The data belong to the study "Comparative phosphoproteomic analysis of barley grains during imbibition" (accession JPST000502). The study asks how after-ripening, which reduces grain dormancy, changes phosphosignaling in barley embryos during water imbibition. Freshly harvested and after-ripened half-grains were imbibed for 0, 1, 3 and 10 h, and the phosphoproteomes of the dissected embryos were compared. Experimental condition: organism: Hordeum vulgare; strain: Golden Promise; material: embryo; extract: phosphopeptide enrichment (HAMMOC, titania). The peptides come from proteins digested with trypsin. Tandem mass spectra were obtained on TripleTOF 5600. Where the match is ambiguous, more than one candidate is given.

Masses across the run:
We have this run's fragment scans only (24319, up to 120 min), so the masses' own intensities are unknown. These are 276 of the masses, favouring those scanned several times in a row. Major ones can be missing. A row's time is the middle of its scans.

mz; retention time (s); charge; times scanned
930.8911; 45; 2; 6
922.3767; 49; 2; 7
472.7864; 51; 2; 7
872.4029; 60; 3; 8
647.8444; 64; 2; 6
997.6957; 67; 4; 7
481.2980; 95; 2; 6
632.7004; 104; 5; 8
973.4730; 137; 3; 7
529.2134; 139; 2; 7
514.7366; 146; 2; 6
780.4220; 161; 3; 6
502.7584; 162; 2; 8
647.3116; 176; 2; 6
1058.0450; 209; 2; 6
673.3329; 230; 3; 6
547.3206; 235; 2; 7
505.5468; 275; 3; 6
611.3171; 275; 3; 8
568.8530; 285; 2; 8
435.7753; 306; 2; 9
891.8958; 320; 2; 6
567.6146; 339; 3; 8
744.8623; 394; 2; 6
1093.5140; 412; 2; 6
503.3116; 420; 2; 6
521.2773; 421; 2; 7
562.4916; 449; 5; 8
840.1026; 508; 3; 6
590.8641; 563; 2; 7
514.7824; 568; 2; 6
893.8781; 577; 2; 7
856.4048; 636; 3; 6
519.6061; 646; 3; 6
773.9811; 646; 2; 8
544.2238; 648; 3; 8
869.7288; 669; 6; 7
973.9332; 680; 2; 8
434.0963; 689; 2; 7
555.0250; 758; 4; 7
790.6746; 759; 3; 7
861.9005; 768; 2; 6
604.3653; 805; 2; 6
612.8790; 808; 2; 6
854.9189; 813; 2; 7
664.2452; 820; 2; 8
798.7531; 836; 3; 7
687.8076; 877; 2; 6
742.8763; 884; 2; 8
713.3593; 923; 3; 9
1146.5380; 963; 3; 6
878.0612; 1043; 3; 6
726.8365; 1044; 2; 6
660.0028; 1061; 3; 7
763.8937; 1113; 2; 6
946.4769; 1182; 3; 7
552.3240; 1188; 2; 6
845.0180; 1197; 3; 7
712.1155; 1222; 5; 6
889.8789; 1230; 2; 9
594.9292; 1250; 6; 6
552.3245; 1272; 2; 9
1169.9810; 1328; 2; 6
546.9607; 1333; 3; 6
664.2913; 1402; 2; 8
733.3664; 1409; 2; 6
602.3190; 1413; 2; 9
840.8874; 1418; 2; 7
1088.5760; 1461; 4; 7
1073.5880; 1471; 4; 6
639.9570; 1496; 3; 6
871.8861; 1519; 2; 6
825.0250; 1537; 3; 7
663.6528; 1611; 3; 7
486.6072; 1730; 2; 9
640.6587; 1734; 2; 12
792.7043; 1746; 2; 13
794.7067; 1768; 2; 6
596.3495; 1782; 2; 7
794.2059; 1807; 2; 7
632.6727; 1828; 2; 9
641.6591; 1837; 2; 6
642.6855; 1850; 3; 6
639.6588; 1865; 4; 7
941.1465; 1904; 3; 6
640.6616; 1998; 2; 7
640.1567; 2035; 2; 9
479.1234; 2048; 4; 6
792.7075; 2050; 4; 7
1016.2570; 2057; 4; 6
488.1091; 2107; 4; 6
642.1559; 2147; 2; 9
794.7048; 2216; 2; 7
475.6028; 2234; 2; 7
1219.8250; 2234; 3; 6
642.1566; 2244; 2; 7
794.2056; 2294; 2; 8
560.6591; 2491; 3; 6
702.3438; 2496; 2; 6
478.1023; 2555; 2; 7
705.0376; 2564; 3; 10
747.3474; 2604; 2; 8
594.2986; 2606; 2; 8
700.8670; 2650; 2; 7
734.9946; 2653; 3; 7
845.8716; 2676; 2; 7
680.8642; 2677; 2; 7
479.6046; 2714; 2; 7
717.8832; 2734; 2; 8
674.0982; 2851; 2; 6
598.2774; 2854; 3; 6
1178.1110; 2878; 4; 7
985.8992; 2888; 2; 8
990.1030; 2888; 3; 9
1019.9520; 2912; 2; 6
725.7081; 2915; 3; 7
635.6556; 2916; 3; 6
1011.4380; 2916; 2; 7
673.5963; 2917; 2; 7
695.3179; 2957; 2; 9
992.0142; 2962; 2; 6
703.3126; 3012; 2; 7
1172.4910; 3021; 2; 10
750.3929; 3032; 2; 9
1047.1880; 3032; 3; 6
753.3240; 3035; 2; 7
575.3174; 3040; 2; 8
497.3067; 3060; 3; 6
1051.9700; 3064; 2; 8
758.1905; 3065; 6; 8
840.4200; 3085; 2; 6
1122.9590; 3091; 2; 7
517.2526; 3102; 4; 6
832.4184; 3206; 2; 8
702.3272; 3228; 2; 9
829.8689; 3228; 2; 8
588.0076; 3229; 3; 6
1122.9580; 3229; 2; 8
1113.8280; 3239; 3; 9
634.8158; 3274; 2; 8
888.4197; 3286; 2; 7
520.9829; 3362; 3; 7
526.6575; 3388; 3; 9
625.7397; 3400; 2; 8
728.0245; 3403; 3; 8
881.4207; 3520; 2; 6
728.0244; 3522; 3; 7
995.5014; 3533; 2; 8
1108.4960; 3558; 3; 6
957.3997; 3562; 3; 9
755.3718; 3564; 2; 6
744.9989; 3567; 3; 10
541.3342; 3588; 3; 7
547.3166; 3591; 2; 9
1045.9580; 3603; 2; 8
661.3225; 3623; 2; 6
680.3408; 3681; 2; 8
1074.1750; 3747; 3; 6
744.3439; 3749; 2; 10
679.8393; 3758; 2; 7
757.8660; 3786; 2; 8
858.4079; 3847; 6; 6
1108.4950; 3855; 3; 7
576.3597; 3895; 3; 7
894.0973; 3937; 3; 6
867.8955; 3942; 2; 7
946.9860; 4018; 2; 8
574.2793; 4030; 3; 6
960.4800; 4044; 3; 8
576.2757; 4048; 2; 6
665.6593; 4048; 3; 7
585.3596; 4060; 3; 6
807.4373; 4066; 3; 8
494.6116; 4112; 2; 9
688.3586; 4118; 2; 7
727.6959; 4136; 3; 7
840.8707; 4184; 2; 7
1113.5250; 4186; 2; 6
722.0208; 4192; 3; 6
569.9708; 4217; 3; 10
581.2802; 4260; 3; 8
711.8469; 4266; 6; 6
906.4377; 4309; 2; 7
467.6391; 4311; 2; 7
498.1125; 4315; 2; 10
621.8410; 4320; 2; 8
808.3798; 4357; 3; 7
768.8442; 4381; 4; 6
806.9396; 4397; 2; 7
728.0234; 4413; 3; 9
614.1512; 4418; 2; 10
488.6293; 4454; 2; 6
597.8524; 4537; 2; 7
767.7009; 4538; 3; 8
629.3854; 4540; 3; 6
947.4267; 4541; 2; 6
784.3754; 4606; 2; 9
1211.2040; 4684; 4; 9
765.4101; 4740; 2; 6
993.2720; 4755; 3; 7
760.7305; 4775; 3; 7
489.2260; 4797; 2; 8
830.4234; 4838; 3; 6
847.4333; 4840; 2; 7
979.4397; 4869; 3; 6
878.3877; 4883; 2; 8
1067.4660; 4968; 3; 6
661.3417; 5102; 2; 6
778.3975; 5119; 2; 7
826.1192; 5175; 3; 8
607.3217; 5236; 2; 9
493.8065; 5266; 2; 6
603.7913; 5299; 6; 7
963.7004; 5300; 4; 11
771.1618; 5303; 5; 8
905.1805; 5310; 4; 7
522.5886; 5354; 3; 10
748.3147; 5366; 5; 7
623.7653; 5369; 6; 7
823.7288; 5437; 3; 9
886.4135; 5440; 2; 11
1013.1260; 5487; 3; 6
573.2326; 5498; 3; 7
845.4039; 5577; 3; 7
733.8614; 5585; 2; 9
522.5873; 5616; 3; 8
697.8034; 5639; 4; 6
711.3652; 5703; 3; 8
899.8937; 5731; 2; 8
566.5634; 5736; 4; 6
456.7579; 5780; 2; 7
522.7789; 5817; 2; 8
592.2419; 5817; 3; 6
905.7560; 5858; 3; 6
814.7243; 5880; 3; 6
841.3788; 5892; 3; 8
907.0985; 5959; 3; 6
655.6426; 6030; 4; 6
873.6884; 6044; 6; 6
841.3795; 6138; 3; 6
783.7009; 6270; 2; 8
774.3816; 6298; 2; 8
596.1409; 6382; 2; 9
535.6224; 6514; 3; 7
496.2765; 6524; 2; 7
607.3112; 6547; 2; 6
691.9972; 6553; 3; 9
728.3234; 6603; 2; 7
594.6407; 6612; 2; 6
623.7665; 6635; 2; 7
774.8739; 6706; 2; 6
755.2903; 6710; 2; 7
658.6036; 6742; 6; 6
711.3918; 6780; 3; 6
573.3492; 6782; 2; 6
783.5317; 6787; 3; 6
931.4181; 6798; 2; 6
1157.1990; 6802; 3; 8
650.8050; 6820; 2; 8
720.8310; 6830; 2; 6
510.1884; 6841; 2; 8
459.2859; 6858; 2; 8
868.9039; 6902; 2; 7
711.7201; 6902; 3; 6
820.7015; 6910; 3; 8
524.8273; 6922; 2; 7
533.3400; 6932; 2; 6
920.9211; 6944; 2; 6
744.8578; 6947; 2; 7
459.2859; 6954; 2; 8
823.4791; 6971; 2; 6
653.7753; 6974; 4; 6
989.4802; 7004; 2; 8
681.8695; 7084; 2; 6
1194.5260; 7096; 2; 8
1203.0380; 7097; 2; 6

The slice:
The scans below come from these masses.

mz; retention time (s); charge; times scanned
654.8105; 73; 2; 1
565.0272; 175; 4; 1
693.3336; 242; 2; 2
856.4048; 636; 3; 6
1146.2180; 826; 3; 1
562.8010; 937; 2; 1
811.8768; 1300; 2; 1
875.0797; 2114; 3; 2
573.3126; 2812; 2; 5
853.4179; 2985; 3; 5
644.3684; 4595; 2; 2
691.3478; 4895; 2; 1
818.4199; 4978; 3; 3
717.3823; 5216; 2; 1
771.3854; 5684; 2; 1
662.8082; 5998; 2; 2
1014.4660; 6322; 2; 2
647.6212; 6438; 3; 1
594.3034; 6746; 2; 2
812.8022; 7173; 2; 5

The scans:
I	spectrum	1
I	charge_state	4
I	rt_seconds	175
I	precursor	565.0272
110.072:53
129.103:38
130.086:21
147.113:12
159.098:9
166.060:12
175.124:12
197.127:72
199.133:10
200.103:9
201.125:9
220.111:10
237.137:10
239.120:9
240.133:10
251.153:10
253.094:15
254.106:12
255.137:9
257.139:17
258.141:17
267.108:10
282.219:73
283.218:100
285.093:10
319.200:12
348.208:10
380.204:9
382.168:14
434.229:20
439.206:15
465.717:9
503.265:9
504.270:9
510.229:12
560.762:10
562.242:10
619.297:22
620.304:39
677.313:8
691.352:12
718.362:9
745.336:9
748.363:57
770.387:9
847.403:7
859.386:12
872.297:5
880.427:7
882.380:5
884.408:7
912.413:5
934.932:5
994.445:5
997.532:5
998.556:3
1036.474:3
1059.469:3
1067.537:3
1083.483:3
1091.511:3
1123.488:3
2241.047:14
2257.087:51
Explained peaks: 147.113 [y1]; 504.270 [y4]; 619.297 [y5]; 718.362 [y6]; 847.403 [y7]; 994.445 [y8]; 1123.488 [y9]; 562.242 [y9 2+]; 677.313 [y16 3+]; 934.932 [b15 2+]; 129.103 [y1-H2O]; 130.086 [y1-NH3]; 348.208 [b3-NH3]; 434.229 [b7-NH3 2+]; 2257.087 [parent]; 110.072 [immonium H]
Leading candidate: KVHFKDELHEM(ox)EVDDIEK
Estimated probability: 99%

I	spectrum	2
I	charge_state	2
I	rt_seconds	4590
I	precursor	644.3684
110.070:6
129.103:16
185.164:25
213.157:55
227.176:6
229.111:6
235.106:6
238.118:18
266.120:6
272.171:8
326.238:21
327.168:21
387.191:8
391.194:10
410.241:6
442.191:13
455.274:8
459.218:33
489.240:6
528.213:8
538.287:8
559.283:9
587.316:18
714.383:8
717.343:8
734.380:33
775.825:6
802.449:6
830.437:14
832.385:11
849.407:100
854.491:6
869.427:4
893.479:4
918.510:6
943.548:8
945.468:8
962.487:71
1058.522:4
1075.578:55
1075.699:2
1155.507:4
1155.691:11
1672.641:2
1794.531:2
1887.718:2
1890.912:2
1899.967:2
Explained peaks: 459.218 [y5]; 587.316 [y6]; 734.380 [y7]; 849.407 [y8]; 962.487 [y9]; 1075.578 [y10]; 538.287 [y10 2+]; 213.157 [b2]; 326.238 [b3]; 1155.691 [b11]; 442.191 [y5-NH3]; 717.343 [y7-NH3]; 832.385 [y8-NH3]; 945.468 [y9-NH3]; 455.274 [b8-NH3 2+]; 185.164 [a2]; 227.176 [int. LI]; 327.168 [int. PTAG]; 391.194 [int. DFK]
Leading candidate: VLIIDFKPTAGN
Estimated probability: 85%
Also possible: VLIIDFKPSAAN [5%]

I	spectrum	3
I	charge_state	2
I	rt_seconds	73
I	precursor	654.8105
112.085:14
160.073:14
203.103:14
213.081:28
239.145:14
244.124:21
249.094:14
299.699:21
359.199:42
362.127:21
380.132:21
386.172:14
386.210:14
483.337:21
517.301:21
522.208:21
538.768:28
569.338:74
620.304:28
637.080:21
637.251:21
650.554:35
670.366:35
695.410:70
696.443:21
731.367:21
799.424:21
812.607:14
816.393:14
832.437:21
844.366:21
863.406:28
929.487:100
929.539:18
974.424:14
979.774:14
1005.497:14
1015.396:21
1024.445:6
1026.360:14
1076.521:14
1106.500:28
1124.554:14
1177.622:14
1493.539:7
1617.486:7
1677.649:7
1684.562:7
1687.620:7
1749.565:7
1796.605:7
Explained peaks: 517.301 [y4]; 832.437 [y7]; 929.487 [y8]; 1076.521 [y9]; 538.768 [y9 2+]; 380.132 [b3]; 386.210 [y3-H2O]; 362.127 [b3-H2O]
Leading candidate: MTM(ox)PTDVIEQK
Estimated probability: 85%

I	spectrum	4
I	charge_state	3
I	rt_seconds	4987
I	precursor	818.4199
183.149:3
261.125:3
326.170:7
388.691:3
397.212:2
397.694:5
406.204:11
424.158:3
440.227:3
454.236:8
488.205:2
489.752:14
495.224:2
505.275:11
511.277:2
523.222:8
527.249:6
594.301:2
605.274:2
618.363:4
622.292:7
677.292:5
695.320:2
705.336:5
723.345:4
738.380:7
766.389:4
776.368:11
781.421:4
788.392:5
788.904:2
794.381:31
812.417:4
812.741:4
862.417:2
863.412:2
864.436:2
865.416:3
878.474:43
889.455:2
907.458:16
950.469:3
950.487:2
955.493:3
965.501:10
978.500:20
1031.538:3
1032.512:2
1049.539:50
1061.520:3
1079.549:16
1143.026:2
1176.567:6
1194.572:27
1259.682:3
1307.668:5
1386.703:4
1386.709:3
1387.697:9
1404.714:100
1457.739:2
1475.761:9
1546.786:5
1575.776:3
Explained peaks: 406.204 [y4]; 505.275 [y5]; 618.363 [y6]; 781.421 [y7]; 878.474 [y8]; 965.501 [y9]; 1079.549 [y10]; 1194.572 [y11]; 1307.668 [y12]; 1404.714 [y13]; 1475.761 [y14]; 738.380 [y14 2+]; 1546.786 [y15]; 424.158 [b4]; 523.222 [b5]; 622.292 [b6]; 723.345 [b7]; 794.381 [b8]; 397.694 [b8 2+]; 907.458 [b9]; 454.236 [b9 2+]; 978.500 [b10]; 489.752 [b10 2+]; 1049.539 [b11]; 1259.682 [b13]; 1575.776 [b16]; 788.392 [b16 2+]; 1176.567 [y11-H2O]; 1386.703 [y13-H2O]; 1387.697 [y13-NH3]; 1457.739 [y14-H2O]; 605.274 [b6-NH3]; 705.336 [b7-H2O]; 776.368 [b8-H2O]; 388.691 [b8-H2O 2+]; 889.455 [b9-H2O]; 1031.538 [b11-H2O]; 1032.512 [b11-NH3]; 594.301 [a6]; 766.389 [a8]; 812.417 [parent-H2O 3+]; 812.741 [parent-NH3 3+]; 261.125 [int. PY]; 326.170 [int. PID]; 527.249 [int. PIDNS]
Leading candidate: GHNDVVTAIAAPIDNSPYIVSGSR
Estimated probability: 99%

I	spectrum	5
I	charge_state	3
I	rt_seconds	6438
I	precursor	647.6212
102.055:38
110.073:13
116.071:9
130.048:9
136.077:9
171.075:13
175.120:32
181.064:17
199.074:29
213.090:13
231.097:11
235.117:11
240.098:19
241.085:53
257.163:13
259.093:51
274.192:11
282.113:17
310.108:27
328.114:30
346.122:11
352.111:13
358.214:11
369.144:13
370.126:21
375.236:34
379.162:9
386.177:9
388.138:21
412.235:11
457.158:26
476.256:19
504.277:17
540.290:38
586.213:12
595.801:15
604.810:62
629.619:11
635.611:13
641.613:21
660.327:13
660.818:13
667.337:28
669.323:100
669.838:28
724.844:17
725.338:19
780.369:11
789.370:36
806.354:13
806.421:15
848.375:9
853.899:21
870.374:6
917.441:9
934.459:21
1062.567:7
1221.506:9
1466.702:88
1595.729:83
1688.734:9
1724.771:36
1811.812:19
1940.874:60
Explained peaks: 175.120 [y1]; 274.192 [y2]; 375.236 [y3]; 504.277 [y4]; 667.337 [y5]; 476.256 [y7 2+]; 540.290 [y8 2+]; 604.810 [y9 2+]; 669.323 [y10 2+]; 1466.702 [y11]; 1595.729 [y12]; 1724.771 [y13]; 1811.812 [y14]; 346.122 [b3]; 257.163 [y2-NH3]; 358.214 [y3-NH3]; 806.421 [y6-NH3]; 934.459 [y7-NH3]; 595.801 [y9-H2O 2+]; 660.327 [y10-H2O 2+]; 660.818 [y10-NH3 2+]; 724.844 [y11-H2O 2+]; 725.338 [y11-NH3 2+]; 789.370 [y12-H2O 2+]; 853.899 [y13-H2O 2+]; 199.074 [b2-H2O]; 328.114 [b3-H2O]; 457.158 [b4-H2O]; 102.055 [a1]; 641.613 [parent-H2O 3+]; 213.090 [int. ET-H2O]; 231.097 [int. ET]; 259.093 [int. EE]; 370.126 [int. EEE-H2O]; 388.138 [int. EEE]; 136.077 [immonium Y]
Leading candidate: ESEEEEEQQRYETVR
Estimated probability: 99%

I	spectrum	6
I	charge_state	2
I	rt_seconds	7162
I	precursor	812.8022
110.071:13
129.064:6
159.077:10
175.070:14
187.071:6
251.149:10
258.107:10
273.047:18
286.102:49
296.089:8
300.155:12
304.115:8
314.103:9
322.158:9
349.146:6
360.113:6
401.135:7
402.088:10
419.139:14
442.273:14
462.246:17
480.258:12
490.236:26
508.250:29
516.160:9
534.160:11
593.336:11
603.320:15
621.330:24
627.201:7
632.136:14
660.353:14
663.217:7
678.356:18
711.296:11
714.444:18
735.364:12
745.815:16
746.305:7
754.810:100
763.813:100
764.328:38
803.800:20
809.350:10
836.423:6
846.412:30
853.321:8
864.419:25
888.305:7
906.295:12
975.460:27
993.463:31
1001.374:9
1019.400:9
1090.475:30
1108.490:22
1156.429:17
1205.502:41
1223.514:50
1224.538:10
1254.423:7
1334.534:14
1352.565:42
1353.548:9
Explained peaks: 273.047 [y2]; 402.088 [y3]; 632.136 [y5]; 1254.423 [y11]; 187.071 [b2]; 300.155 [b3]; 508.250 [b5]; 621.330 [b6]; 678.356 [b7]; 864.419 [b9]; 993.463 [b10]; 1108.490 [b11]; 1223.514 [b12]; 1352.565 [b13]; 175.070 [y2-H3PO4]; 304.115 [y3-H3PO4]; 419.139 [y4-H3PO4]; 534.160 [y5-H3PO4]; 906.295 [y9-H3PO4]; 1156.429 [y11-H3PO4]; 490.236 [b5-H2O]; 603.320 [b6-H2O]; 660.353 [b7-H2O]; 846.412 [b9-H2O]; 975.460 [b10-H2O]; 1090.475 [b11-H2O]; 1205.502 [b12-H2O]; 1334.534 [b13-H2O]; 711.296 [b14-H3PO4 2+]; 159.077 [a2]; 480.258 [a5]; 593.336 [a6]; 836.423 [a9]; 763.813 [parent-H3PO4 2+]; 803.800 [parent-H2O 2+]; 251.149 [int. HL]; 110.071 [immonium H]
Leading candidate: EGLAHLGGEEDDES(ph)S
Estimated probability: 95%

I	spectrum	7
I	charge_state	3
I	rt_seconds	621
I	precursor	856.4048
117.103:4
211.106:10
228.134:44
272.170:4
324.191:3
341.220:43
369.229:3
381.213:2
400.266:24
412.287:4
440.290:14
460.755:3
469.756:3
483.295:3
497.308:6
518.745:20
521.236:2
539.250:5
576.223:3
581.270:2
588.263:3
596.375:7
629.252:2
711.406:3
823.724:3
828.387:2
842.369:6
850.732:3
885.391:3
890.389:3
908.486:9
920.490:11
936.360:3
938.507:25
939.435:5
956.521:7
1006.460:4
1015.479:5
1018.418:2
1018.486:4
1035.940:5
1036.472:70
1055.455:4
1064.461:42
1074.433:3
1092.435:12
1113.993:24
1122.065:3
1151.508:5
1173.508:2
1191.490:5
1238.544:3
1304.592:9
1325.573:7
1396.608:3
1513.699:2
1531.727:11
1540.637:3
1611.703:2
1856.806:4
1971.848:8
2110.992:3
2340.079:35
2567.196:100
Explained peaks: 400.266 [y3]; 581.270 [y4]; 842.369 [y7]; 939.435 [y8]; 1036.472 [y9]; 518.745 [y9 2+]; 1151.508 [y10]; 1238.544 [y11]; 1325.573 [y12]; 1396.608 [y13]; 1540.637 [y15]; 1611.703 [y16]; 885.391 [y18 2+]; 1856.806 [y19]; 1971.848 [y20]; 1035.940 [y21 2+]; 1064.461 [y22 2+]; 1113.993 [y23 2+]; 2340.079 [y24]; 228.134 [b2]; 341.220 [b3]; 440.290 [b4]; 497.308 [b5]; 596.375 [b6]; 711.406 [b7]; 956.521 [b10]; 1531.727 [b17]; 483.295 [y4-H3PO4]; 1018.486 [y9-H2O]; 469.756 [y9-H3PO4 2+]; 1015.479 [y22-H3PO4 2+]; 1055.455 [y22-H2O 2+]; 211.106 [b2-NH3]; 324.191 [b3-NH3]; 938.507 [b10-H2O]; 1513.699 [b17-H2O]; 850.732 [parent-NH3 3+]; 2567.196 [parent]
Leading candidate: VQLVGVDSSAAGSASSDPPSSST(ph)PRK
Estimated probability: 90%

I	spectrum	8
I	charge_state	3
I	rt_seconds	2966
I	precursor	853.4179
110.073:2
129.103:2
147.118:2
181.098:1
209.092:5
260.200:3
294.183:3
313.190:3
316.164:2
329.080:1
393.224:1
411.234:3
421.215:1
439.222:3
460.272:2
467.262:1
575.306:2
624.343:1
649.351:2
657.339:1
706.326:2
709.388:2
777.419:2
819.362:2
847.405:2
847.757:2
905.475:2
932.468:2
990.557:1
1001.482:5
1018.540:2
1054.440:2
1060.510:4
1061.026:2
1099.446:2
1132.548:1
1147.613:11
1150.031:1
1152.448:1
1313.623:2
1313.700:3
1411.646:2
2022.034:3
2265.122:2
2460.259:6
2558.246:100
Explained peaks: 260.200 [y2]; 460.272 [y4]; 575.306 [y5]; 819.362 [y7]; 932.468 [y8]; 1099.446 [y9]; 1411.646 [y12]; 706.326 [y12 2+]; 1060.510 [y18 2+]; 439.222 [b4]; 777.419 [b7]; 905.475 [b8]; 1147.613 [b10]; 1150.031 [b20 2+]; 129.103 [y1-H2O]; 1001.482 [y9-H3PO4]; 2022.034 [y18-H3PO4]; 421.215 [b4-H2O]; 1313.700 [b12-H2O]; 657.339 [b12-H2O 2+]; 411.234 [a4]; 847.405 [parent-H2O 3+]; 847.757 [parent-NH3 3+]; 2558.246 [parent]; 467.262 [int. PLQQ]; 709.388 [int. PLQQLE]; 110.073 [immonium H]
Leading candidate: ITSHPLQQLEPSKS(ph)IEDDAEIK
Estimated probability: 85%

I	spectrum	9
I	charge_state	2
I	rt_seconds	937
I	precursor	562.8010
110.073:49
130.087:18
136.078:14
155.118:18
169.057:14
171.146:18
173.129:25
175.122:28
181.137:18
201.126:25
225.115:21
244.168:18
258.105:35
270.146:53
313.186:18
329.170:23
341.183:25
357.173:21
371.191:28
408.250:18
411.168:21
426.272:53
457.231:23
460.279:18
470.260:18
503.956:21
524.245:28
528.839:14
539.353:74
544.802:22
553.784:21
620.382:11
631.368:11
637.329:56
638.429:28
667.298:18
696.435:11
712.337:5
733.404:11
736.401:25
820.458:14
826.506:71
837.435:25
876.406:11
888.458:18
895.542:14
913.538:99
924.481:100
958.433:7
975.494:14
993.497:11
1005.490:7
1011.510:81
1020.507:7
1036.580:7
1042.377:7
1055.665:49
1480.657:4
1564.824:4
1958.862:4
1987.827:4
Explained peaks: 244.168 [y2]; 411.168 [y3]; 524.245 [y4]; 637.329 [y5]; 736.401 [y6]; 837.435 [y7]; 924.481 [y8]; 1011.510 [y9]; 201.126 [b2]; 130.087 [y1-NH3]; 313.186 [y3-H3PO4]; 426.272 [y4-H3PO4]; 539.353 [y5-H3PO4]; 638.429 [y6-H3PO4]; 826.506 [y8-H3PO4]; 913.538 [y9-H3PO4]; 993.497 [y9-H2O]; 270.146 [b3-H2O]; 371.191 [b4-H2O]; 470.260 [b5-H2O]; 696.435 [b7-H2O]; 173.129 [a2]
Leading candidate: ISSTVIIS(ph)PK
Estimated probability: 99%

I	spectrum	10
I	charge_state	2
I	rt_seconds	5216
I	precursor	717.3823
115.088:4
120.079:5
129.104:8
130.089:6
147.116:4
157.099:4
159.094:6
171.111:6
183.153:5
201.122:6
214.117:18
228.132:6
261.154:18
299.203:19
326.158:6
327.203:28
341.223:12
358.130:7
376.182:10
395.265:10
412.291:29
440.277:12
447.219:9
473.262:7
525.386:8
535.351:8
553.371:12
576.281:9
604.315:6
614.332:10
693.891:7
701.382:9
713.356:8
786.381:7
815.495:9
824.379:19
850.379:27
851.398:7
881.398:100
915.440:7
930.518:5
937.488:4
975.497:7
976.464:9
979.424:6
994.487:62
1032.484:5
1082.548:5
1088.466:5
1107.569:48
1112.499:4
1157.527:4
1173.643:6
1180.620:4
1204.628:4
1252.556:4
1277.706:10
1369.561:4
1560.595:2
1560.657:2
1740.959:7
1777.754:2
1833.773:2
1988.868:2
Explained peaks: 261.154 [y2]; 376.182 [y3]; 447.219 [y4]; 824.379 [y7]; 881.398 [y8]; 994.487 [y9]; 1107.569 [y10]; 157.099 [b2]; 214.117 [b3]; 327.203 [b4]; 553.371 [b6]; 576.281 [y5-H2O]; 976.464 [y9-H2O]; 129.104 [a2]; 171.111 [int. GL]; 120.079 [immonium F]
Leading candidate: GVGLIIGTEFADNK
Estimated probability: 95%

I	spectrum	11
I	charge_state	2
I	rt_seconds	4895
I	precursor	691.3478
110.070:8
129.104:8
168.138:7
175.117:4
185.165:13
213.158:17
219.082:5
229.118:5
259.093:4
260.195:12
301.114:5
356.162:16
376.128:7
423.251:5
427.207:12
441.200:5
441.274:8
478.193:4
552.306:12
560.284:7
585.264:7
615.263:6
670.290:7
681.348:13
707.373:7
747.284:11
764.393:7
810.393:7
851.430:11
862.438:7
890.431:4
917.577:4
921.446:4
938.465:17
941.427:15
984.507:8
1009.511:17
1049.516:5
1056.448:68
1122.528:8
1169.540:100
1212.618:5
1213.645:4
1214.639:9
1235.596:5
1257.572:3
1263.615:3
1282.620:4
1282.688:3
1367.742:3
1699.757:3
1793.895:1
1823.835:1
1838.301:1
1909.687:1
Explained peaks: 260.195 [y2]; 552.306 [y4]; 681.348 [y5]; 810.393 [y6]; 941.427 [y7]; 1056.448 [y8]; 1169.540 [y9]; 585.264 [y9 2+]; 1282.620 [y10]; 213.158 [b2]; 441.274 [b4]; 1235.596 [b10]; 129.104 [y1-H2O]; 185.165 [a2]; 229.118 [int. LD]; 259.093 [int. EE]
Leading candidate: VLLDMEEEYIK
Estimated probability: 99%

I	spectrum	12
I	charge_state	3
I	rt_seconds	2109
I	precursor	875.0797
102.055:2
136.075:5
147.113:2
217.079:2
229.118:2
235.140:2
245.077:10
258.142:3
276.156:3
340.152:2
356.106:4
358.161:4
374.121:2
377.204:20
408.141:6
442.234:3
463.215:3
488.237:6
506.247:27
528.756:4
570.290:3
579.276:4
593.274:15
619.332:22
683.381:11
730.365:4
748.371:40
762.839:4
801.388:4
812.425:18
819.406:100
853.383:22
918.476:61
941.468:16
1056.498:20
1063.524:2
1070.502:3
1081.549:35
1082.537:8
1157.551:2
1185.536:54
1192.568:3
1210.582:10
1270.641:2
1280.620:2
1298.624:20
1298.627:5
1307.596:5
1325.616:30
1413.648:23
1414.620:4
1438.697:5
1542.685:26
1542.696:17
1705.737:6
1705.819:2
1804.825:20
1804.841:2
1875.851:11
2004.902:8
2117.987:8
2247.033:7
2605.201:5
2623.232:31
Explained peaks: 147.113 [y1]; 276.156 [y2]; 377.204 [y3]; 506.247 [y4]; 619.332 [y5]; 748.371 [y6]; 819.406 [y7]; 918.476 [y8]; 1081.549 [y9]; 1210.582 [y10]; 1325.616 [y11]; 1438.697 [y12]; 683.381 [b6]; 812.425 [b7]; 941.468 [b8]; 1056.498 [b9]; 528.756 [b9 2+]; 1185.536 [b10]; 593.274 [b10 2+]; 1298.624 [b11]; 1413.648 [b12]; 1542.696 [b13]; 1705.737 [b14]; 853.383 [b14 2+]; 1804.825 [b15]; 1875.851 [b16]; 2004.902 [b17]; 2117.987 [b18]; 2247.033 [b19]; 488.237 [y4-H2O]; 730.365 [y6-H2O]; 801.388 [y7-H2O]; 1063.524 [y9-H2O]; 1192.568 [y10-H2O]; 1307.596 [y11-H2O]; 1280.620 [b11-H2O]; 762.839 [b13-H2O 2+]; 258.142 [a3]; 1157.551 [a10]; 2623.232 [parent]; 229.118 [int. ID]; 245.077 [int. ED]; 340.152 [int. DEI-H2O]; 356.106 [int. EED-H2O]; 358.161 [int. DEI]; 374.121 [int. EED]; 408.141 [int. DEY]; 102.055 [immonium E]; 136.075 [immonium Y]
Leading candidate: DGLRQLEEDEIDEYVAEIETEK
Estimated probability: 99%

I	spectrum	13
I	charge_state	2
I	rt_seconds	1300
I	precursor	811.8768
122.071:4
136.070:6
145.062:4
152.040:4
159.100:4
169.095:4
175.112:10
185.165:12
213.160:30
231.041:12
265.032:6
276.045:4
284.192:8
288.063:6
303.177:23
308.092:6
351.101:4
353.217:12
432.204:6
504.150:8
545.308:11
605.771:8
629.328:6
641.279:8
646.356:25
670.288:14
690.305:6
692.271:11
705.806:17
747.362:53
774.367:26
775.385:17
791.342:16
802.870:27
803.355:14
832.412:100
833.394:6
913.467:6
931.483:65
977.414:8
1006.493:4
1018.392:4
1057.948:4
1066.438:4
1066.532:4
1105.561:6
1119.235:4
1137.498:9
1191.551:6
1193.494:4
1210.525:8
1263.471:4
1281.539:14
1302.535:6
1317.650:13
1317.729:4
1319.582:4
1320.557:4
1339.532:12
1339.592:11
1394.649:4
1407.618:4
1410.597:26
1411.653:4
Explained peaks: 303.177 [y2]; 545.308 [y4]; 646.356 [y5]; 775.385 [y6]; 832.412 [y7]; 931.483 [y8]; 670.288 [y9 2+]; 1410.597 [y10]; 705.806 [y10 2+]; 213.160 [b2]; 284.192 [b3]; 692.271 [b4]; 791.342 [b5]; 977.414 [b7]; 1191.551 [b9]; 1320.557 [b10]; 629.328 [y5-NH3]; 913.467 [y8-H2O]; 185.165 [a2]; 802.870 [parent-H2O 2+]; 803.355 [parent-NH3 2+]
Leading candidate: VIAC(gsh)VGETLEQR
Estimated probability: 90%

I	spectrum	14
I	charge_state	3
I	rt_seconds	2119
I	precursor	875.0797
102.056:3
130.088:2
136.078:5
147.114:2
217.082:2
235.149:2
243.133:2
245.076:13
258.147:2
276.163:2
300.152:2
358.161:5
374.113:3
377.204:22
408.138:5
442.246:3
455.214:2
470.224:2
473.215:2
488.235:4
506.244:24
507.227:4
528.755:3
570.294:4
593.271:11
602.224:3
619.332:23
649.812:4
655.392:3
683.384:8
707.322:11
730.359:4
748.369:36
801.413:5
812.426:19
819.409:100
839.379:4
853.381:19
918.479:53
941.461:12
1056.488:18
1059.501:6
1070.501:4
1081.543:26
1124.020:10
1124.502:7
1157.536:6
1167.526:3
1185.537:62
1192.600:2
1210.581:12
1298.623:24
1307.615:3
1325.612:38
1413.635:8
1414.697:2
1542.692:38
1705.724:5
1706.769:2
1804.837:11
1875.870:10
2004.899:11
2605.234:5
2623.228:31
The same precursor as scan 12 and at about the same time. The peaks in common include scan 12's y4, y5, y6, y7, y8, y9, y10 and y11.
Explained peaks: 147.114 [y1]; 377.204 [y3]; 506.244 [y4]; 619.332 [y5]; 748.369 [y6]; 819.409 [y7]; 918.479 [y8]; 1081.543 [y9]; 1210.581 [y10]; 1325.612 [y11]; 442.246 [b4]; 570.294 [b5]; 683.384 [b6]; 812.426 [b7]; 941.461 [b8]; 1056.488 [b9]; 528.755 [b9 2+]; 1185.537 [b10]; 593.271 [b10 2+]; 1298.623 [b11]; 649.812 [b11 2+]; 1413.635 [b12]; 707.322 [b12 2+]; 1542.692 [b13]; 1705.724 [b14]; 853.381 [b14 2+]; 1804.837 [b15]; 1875.870 [b16]; 2004.899 [b17]; 1059.501 [b18 2+]; 1124.020 [b19 2+]; 130.088 [y1-NH3]; 488.235 [y4-H2O]; 730.359 [y6-H2O]; 801.413 [y7-H2O]; 1307.615 [y11-H2O]; 1167.526 [b10-H2O]; 258.147 [a3]; 655.392 [a6]; 1157.536 [a10]; 2623.228 [parent]; 217.082 [int. ED-CO]; 243.133 [int. LE]; 245.076 [int. ED]; 358.161 [int. DEI]; 408.138 [int. DEY]; 102.056 [immonium E]; 136.078 [immonium Y]
Leading candidate: DGLRQLEEDEIDEYVAEIETEK
Estimated probability: 99%

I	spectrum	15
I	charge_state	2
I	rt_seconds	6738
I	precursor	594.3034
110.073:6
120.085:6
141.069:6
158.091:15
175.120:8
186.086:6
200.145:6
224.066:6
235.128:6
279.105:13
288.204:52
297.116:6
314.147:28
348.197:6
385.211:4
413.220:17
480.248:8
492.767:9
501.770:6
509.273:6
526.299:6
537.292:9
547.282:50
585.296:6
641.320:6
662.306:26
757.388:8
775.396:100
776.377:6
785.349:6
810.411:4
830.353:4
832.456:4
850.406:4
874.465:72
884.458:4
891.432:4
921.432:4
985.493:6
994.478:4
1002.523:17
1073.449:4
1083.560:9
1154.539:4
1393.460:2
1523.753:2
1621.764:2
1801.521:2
Explained peaks: 175.120 [y1]; 288.204 [y2]; 547.282 [y5]; 662.306 [y6]; 775.396 [y7]; 874.465 [y8]; 1002.523 [y9]; 501.770 [y9 2+]; 537.292 [y10 2+]; 186.086 [b2]; 314.147 [b3]; 413.220 [b4]; 526.299 [b5]; 641.320 [b6]; 757.388 [y7-H2O]; 985.493 [y9-NH3]; 492.767 [y9-H2O 2+]; 297.116 [b3-NH3]; 509.273 [b5-NH3]; 158.091 [a2]; 585.296 [parent-H2O 2+]; 385.211 [int. VLDG]
Leading candidate: NAQVLDGSDIR
Estimated probability: 99%

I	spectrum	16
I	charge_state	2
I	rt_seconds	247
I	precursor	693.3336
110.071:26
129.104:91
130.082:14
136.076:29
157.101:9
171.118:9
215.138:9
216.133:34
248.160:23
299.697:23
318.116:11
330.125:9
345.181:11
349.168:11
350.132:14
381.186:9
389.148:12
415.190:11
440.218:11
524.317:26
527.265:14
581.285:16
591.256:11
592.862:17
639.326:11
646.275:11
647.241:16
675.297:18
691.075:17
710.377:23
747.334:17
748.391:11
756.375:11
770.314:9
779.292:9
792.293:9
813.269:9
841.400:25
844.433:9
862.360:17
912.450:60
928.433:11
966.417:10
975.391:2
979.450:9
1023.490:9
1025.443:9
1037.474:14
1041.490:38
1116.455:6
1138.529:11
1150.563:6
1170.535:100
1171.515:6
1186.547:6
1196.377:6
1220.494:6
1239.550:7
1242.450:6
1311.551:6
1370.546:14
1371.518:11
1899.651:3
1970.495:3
Explained peaks: 248.160 [y2]; 524.317 [y4]; 639.326 [y5]; 710.377 [y6]; 841.400 [y7]; 912.450 [y8]; 1041.490 [y9]; 1170.535 [y10]; 216.133 [b2]; 345.181 [b3]; 747.334 [b7]; 862.360 [b8]; 1025.443 [b9]; 1138.529 [b10]; 1239.550 [b11]; 1023.490 [y9-H2O]; 215.138 [int. IT]; 350.132 [int. ADY]; 389.148 [int. AMAD]; 136.076 [immonium Y]
Leading candidate: SKEEAMADYITK
Estimated probability: 99%

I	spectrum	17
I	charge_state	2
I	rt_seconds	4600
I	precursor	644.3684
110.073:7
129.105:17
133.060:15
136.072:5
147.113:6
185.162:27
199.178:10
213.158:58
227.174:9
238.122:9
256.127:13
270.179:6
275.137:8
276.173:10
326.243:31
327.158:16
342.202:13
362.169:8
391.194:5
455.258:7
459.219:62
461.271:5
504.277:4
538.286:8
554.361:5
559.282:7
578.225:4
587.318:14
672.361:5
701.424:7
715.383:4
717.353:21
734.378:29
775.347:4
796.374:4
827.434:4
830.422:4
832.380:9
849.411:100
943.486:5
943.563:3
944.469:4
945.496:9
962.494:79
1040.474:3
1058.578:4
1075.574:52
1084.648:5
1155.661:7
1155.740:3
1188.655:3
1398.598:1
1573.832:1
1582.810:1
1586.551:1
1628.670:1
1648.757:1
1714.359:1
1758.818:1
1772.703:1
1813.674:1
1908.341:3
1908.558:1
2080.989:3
Explained peaks: 133.060 [y1]; 275.137 [y3]; 362.169 [y4]; 459.219 [y5]; 587.318 [y6]; 734.378 [y7]; 849.411 [y8]; 962.494 [y9]; 1075.574 [y10]; 538.286 [y10 2+]; 1188.655 [y11]; 213.158 [b2]; 326.243 [b3]; 554.361 [b5]; 701.424 [b6]; 1084.648 [b10]; 1155.661 [b11]; 717.353 [y7-NH3]; 832.380 [y8-NH3]; 944.469 [y9-H2O]; 185.162 [a2]; 227.174 [int. LI]; 256.127 [int. PSA]; 276.173 [int. FK]; 342.202 [int. IID]; 391.194 [int. DFK]; 504.277 [int. IDFK]
Leading candidate: VLIIDFKPSAAN
Estimated probability: 99%

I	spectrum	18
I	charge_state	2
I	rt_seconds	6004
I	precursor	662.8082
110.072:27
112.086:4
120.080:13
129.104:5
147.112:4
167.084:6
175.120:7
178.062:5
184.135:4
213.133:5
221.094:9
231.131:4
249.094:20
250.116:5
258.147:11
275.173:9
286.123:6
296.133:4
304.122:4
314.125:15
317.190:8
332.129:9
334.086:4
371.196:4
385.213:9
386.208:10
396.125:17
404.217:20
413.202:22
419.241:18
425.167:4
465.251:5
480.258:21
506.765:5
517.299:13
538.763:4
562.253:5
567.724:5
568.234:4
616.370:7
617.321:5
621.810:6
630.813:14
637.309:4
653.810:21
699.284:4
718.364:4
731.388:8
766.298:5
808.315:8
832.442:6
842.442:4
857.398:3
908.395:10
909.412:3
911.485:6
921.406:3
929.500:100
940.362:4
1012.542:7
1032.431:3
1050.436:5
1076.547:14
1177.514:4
Compared with scan 3, the neutral mass is about 16.00 Da heavier. Recurring here: scan 3's y4, y7, y8 and y9 2+. Shifted by that mass: that scan's b3 to 396.125.
Explained peaks: 147.112 [y1]; 275.173 [y2]; 404.217 [y3]; 517.299 [y4]; 616.370 [y5]; 731.388 [y6]; 832.442 [y7]; 929.500 [y8]; 465.251 [y8 2+]; 1076.547 [y9]; 538.763 [y9 2+]; 249.094 [b2]; 396.125 [b3]; 808.315 [b7]; 921.406 [b8]; 1050.436 [b9]; 129.104 [y1-H2O]; 258.147 [y2-NH3]; 386.208 [y3-H2O]; 911.485 [y8-H2O]; 332.129 [b3-CH4SO]; 1032.431 [b9-H2O]; 221.094 [a2]; 630.813 [parent-CH4SO 2+]; 653.810 [parent-H2O 2+]; 371.196 [int. IEQ]; 413.202 [int. PTDV]
Leading candidate: M(ox)TM(ox)PTDVIEQK
Estimated probability: 99%

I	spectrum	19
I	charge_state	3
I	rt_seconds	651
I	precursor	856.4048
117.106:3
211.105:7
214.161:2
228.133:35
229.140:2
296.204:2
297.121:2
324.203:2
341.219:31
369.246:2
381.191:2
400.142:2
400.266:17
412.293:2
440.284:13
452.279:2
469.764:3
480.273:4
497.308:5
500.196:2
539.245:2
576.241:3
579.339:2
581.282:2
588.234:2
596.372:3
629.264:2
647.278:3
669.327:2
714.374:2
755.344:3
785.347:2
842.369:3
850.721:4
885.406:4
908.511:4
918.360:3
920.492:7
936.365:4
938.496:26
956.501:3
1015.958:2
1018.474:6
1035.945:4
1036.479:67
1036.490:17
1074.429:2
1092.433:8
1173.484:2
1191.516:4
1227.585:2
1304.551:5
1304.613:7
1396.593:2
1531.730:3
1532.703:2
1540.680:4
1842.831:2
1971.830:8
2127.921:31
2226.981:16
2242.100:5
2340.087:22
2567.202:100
Same precursor as scan 7. Shared peaks include scan 7's y4, y7, y9, y13, y18 2+, y20, y21 2+ and y24.
Explained peaks: 400.266 [y3]; 581.282 [y4]; 755.344 [y6]; 842.369 [y7]; 1036.479 [y9]; 1396.593 [y13]; 1540.680 [y15]; 885.406 [y18 2+]; 1971.830 [y20]; 1035.945 [y21 2+]; 2127.921 [y22]; 2226.981 [y23]; 2340.087 [y24]; 228.133 [b2]; 341.219 [b3]; 440.284 [b4]; 497.308 [b5]; 596.372 [b6]; 956.501 [b10]; 1531.730 [b17]; 1018.474 [y9-H2O]; 469.764 [y9-H3PO4 2+]; 1227.585 [y12-H3PO4]; 2242.100 [y24-H3PO4]; 211.105 [b2-NH3]; 480.273 [b5-NH3]; 579.339 [b6-NH3]; 938.496 [b10-H2O]; 412.293 [a4]; 850.721 [parent-NH3 3+]; 2567.202 [parent]
Leading candidate: VQLVGVDSSAAGSASSDPPSSST(ph)PRK
Estimated probability: 95%

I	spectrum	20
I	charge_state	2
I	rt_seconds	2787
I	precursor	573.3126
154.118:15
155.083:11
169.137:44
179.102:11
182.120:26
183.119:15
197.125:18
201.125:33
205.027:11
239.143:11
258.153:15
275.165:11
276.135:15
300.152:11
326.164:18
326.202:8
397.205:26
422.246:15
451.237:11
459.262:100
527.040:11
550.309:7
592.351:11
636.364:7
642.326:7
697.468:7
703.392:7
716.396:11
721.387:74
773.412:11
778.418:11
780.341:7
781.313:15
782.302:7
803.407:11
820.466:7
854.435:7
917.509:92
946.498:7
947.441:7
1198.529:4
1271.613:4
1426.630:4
Explained peaks: 422.246 [y3]; 592.351 [y5]; 721.387 [y6]; 820.466 [y7]; 917.509 [y8]; 459.262 [y8 2+]; 703.392 [y6-H2O]; 201.125 [a2]; 276.135 [int. FQ]
Leading candidate: EVPVEAVFQK
Estimated probability: 98%

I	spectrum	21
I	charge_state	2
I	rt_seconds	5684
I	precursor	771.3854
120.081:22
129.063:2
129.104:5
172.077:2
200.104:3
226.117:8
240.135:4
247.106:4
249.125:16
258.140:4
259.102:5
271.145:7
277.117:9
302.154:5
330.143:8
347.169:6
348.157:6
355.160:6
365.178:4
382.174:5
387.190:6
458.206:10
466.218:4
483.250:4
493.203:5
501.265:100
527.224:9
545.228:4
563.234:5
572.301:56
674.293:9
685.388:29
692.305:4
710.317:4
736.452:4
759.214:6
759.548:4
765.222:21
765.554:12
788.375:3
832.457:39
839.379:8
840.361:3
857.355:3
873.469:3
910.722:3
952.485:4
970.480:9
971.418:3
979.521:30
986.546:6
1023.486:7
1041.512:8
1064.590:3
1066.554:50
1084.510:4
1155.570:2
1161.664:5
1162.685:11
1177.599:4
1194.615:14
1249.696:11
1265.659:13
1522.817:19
Explained peaks: 501.265 [y4]; 572.301 [y5]; 685.388 [y6]; 832.457 [y7]; 979.521 [y8]; 1066.554 [y9]; 1194.615 [y10]; 1265.659 [y11]; 277.117 [b2]; 348.157 [b3]; 710.317 [b6]; 970.480 [b8]; 1041.512 [b9]; 129.104 [y1-H2O]; 258.140 [y2-H2O]; 387.190 [y3-NH3]; 483.250 [y4-H2O]; 1177.599 [y10-NH3]; 330.143 [b3-H2O]; 458.206 [b4-H2O]; 545.228 [b5-H2O]; 692.305 [b6-H2O]; 839.379 [b7-H2O]; 840.361 [b7-NH3]; 1023.486 [b9-H2O]; 249.125 [a2]; 200.104 [int. AQ]; 226.117 [int. PQ]; 347.169 [int. FAQ]; 355.160 [int. PQE]; 382.174 [int. SFF]; 120.081 [immonium F]
Leading candidate: EFAQSFFLAPQEK
Estimated probability: 99%

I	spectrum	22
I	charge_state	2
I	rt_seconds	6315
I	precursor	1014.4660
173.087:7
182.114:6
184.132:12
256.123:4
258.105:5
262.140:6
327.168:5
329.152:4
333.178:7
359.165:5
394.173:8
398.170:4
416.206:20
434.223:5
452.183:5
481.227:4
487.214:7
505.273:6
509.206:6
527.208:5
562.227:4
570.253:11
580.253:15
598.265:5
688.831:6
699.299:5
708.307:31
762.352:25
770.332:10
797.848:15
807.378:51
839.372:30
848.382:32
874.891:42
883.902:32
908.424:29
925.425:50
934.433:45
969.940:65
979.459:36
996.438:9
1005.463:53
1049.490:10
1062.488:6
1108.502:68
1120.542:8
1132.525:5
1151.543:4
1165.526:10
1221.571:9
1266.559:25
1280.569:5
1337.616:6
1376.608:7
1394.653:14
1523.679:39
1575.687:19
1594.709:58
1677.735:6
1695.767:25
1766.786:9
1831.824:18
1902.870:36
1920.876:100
Explained peaks: 262.140 [y3]; 333.178 [y4]; 434.223 [y5]; 762.352 [y8]; 1049.490 [y11]; 1221.571 [y13]; 452.183 [b5]; 509.206 [b6]; 580.253 [b7]; 708.307 [b8]; 807.378 [b9]; 908.424 [b10]; 979.459 [b11]; 1108.502 [b12]; 1165.526 [b13]; 1266.559 [b14]; 1394.653 [b15]; 1523.679 [b16]; 1594.709 [b17]; 797.848 [b17 2+]; 1695.767 [b18]; 848.382 [b18 2+]; 1766.786 [b19]; 883.902 [b19 2+]; 934.433 [b20 2+]; 969.940 [b21 2+]; 562.227 [b7-H2O]; 481.227 [b11-H2O 2+]; 1376.608 [b15-H2O]; 1677.735 [b18-H2O]; 839.372 [b18-H2O 2+]; 874.891 [b19-H2O 2+]; 925.425 [b20-H2O 2+]; 1920.876 [b21-H2O]; 1005.463 [parent-H2O 2+]
Leading candidate: DAGAHGAQVTAEGTQEATATAA
Estimated probability: 99%

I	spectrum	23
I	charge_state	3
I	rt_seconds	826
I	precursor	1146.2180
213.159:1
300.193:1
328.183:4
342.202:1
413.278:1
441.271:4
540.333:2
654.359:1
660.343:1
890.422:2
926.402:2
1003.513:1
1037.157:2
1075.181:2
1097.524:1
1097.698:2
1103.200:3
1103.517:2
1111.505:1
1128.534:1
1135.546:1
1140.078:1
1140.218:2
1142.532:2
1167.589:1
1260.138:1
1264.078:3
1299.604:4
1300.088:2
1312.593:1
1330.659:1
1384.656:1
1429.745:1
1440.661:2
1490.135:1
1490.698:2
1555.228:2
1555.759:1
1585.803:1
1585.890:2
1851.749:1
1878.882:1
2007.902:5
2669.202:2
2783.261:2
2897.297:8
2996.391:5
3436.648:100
Explained peaks: 660.343 [y5]; 890.422 [y7]; 1003.513 [y8]; 926.402 [y13 2+]; 2007.902 [y14]; 1135.546 [y16 2+]; 1264.078 [y18 2+]; 1299.604 [y19 2+]; 2669.202 [y20]; 2783.261 [y21]; 2897.297 [y22]; 2996.391 [y23]; 1555.228 [y24 2+]; 1037.157 [y24 3+]; 328.183 [b3]; 441.271 [b4]; 540.333 [b5]; 1167.589 [b11]; 1330.659 [b12]; 1429.745 [b13]; 1585.803 [b14]; 1440.661 [y22-NH3 2+]; 300.193 [a3]; 413.278 [a4]; 1140.218 [parent-H2O 3+]; 3436.648 [parent]; 342.202 [int. DIL]
Leading candidate: VDILVNNAAEQYVRPC(gsh)ITEITEQDLER
Estimated probability: 80%

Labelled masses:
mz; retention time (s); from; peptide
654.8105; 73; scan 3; MTM(ox)PTDVIEQK
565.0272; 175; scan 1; KVHFKDELHEM(ox)EVDDIEK
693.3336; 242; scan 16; SKEEAMADYITK
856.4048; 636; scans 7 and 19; VQLVGVDSSAAGSASSDPPSSST(ph)PRK
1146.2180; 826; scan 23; VDILVNNAAEQYVRPC(gsh)ITEITEQDLER (uncertain)
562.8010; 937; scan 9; ISSTVIIS(ph)PK
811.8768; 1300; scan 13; VIAC(gsh)VGETLEQR
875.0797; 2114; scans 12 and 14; DGLRQLEEDEIDEYVAEIETEK
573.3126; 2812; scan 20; EVPVEAVFQK
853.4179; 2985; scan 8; ITSHPLQQLEPSKS(ph)IEDDAEIK
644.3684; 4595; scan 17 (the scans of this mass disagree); VLIIDFKPSAAN
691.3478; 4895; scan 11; VLLDMEEEYIK
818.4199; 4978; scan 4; GHNDVVTAIAAPIDNSPYIVSGSR
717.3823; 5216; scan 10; GVGLIIGTEFADNK
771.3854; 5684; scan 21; EFAQSFFLAPQEK
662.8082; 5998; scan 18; M(ox)TM(ox)PTDVIEQK
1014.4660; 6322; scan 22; DAGAHGAQVTAEGTQEATATAA
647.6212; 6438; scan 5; ESEEEEEQQRYETVR
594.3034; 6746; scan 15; NAQVLDGSDIR
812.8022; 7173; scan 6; EGLAHLGGEEDDES(ph)S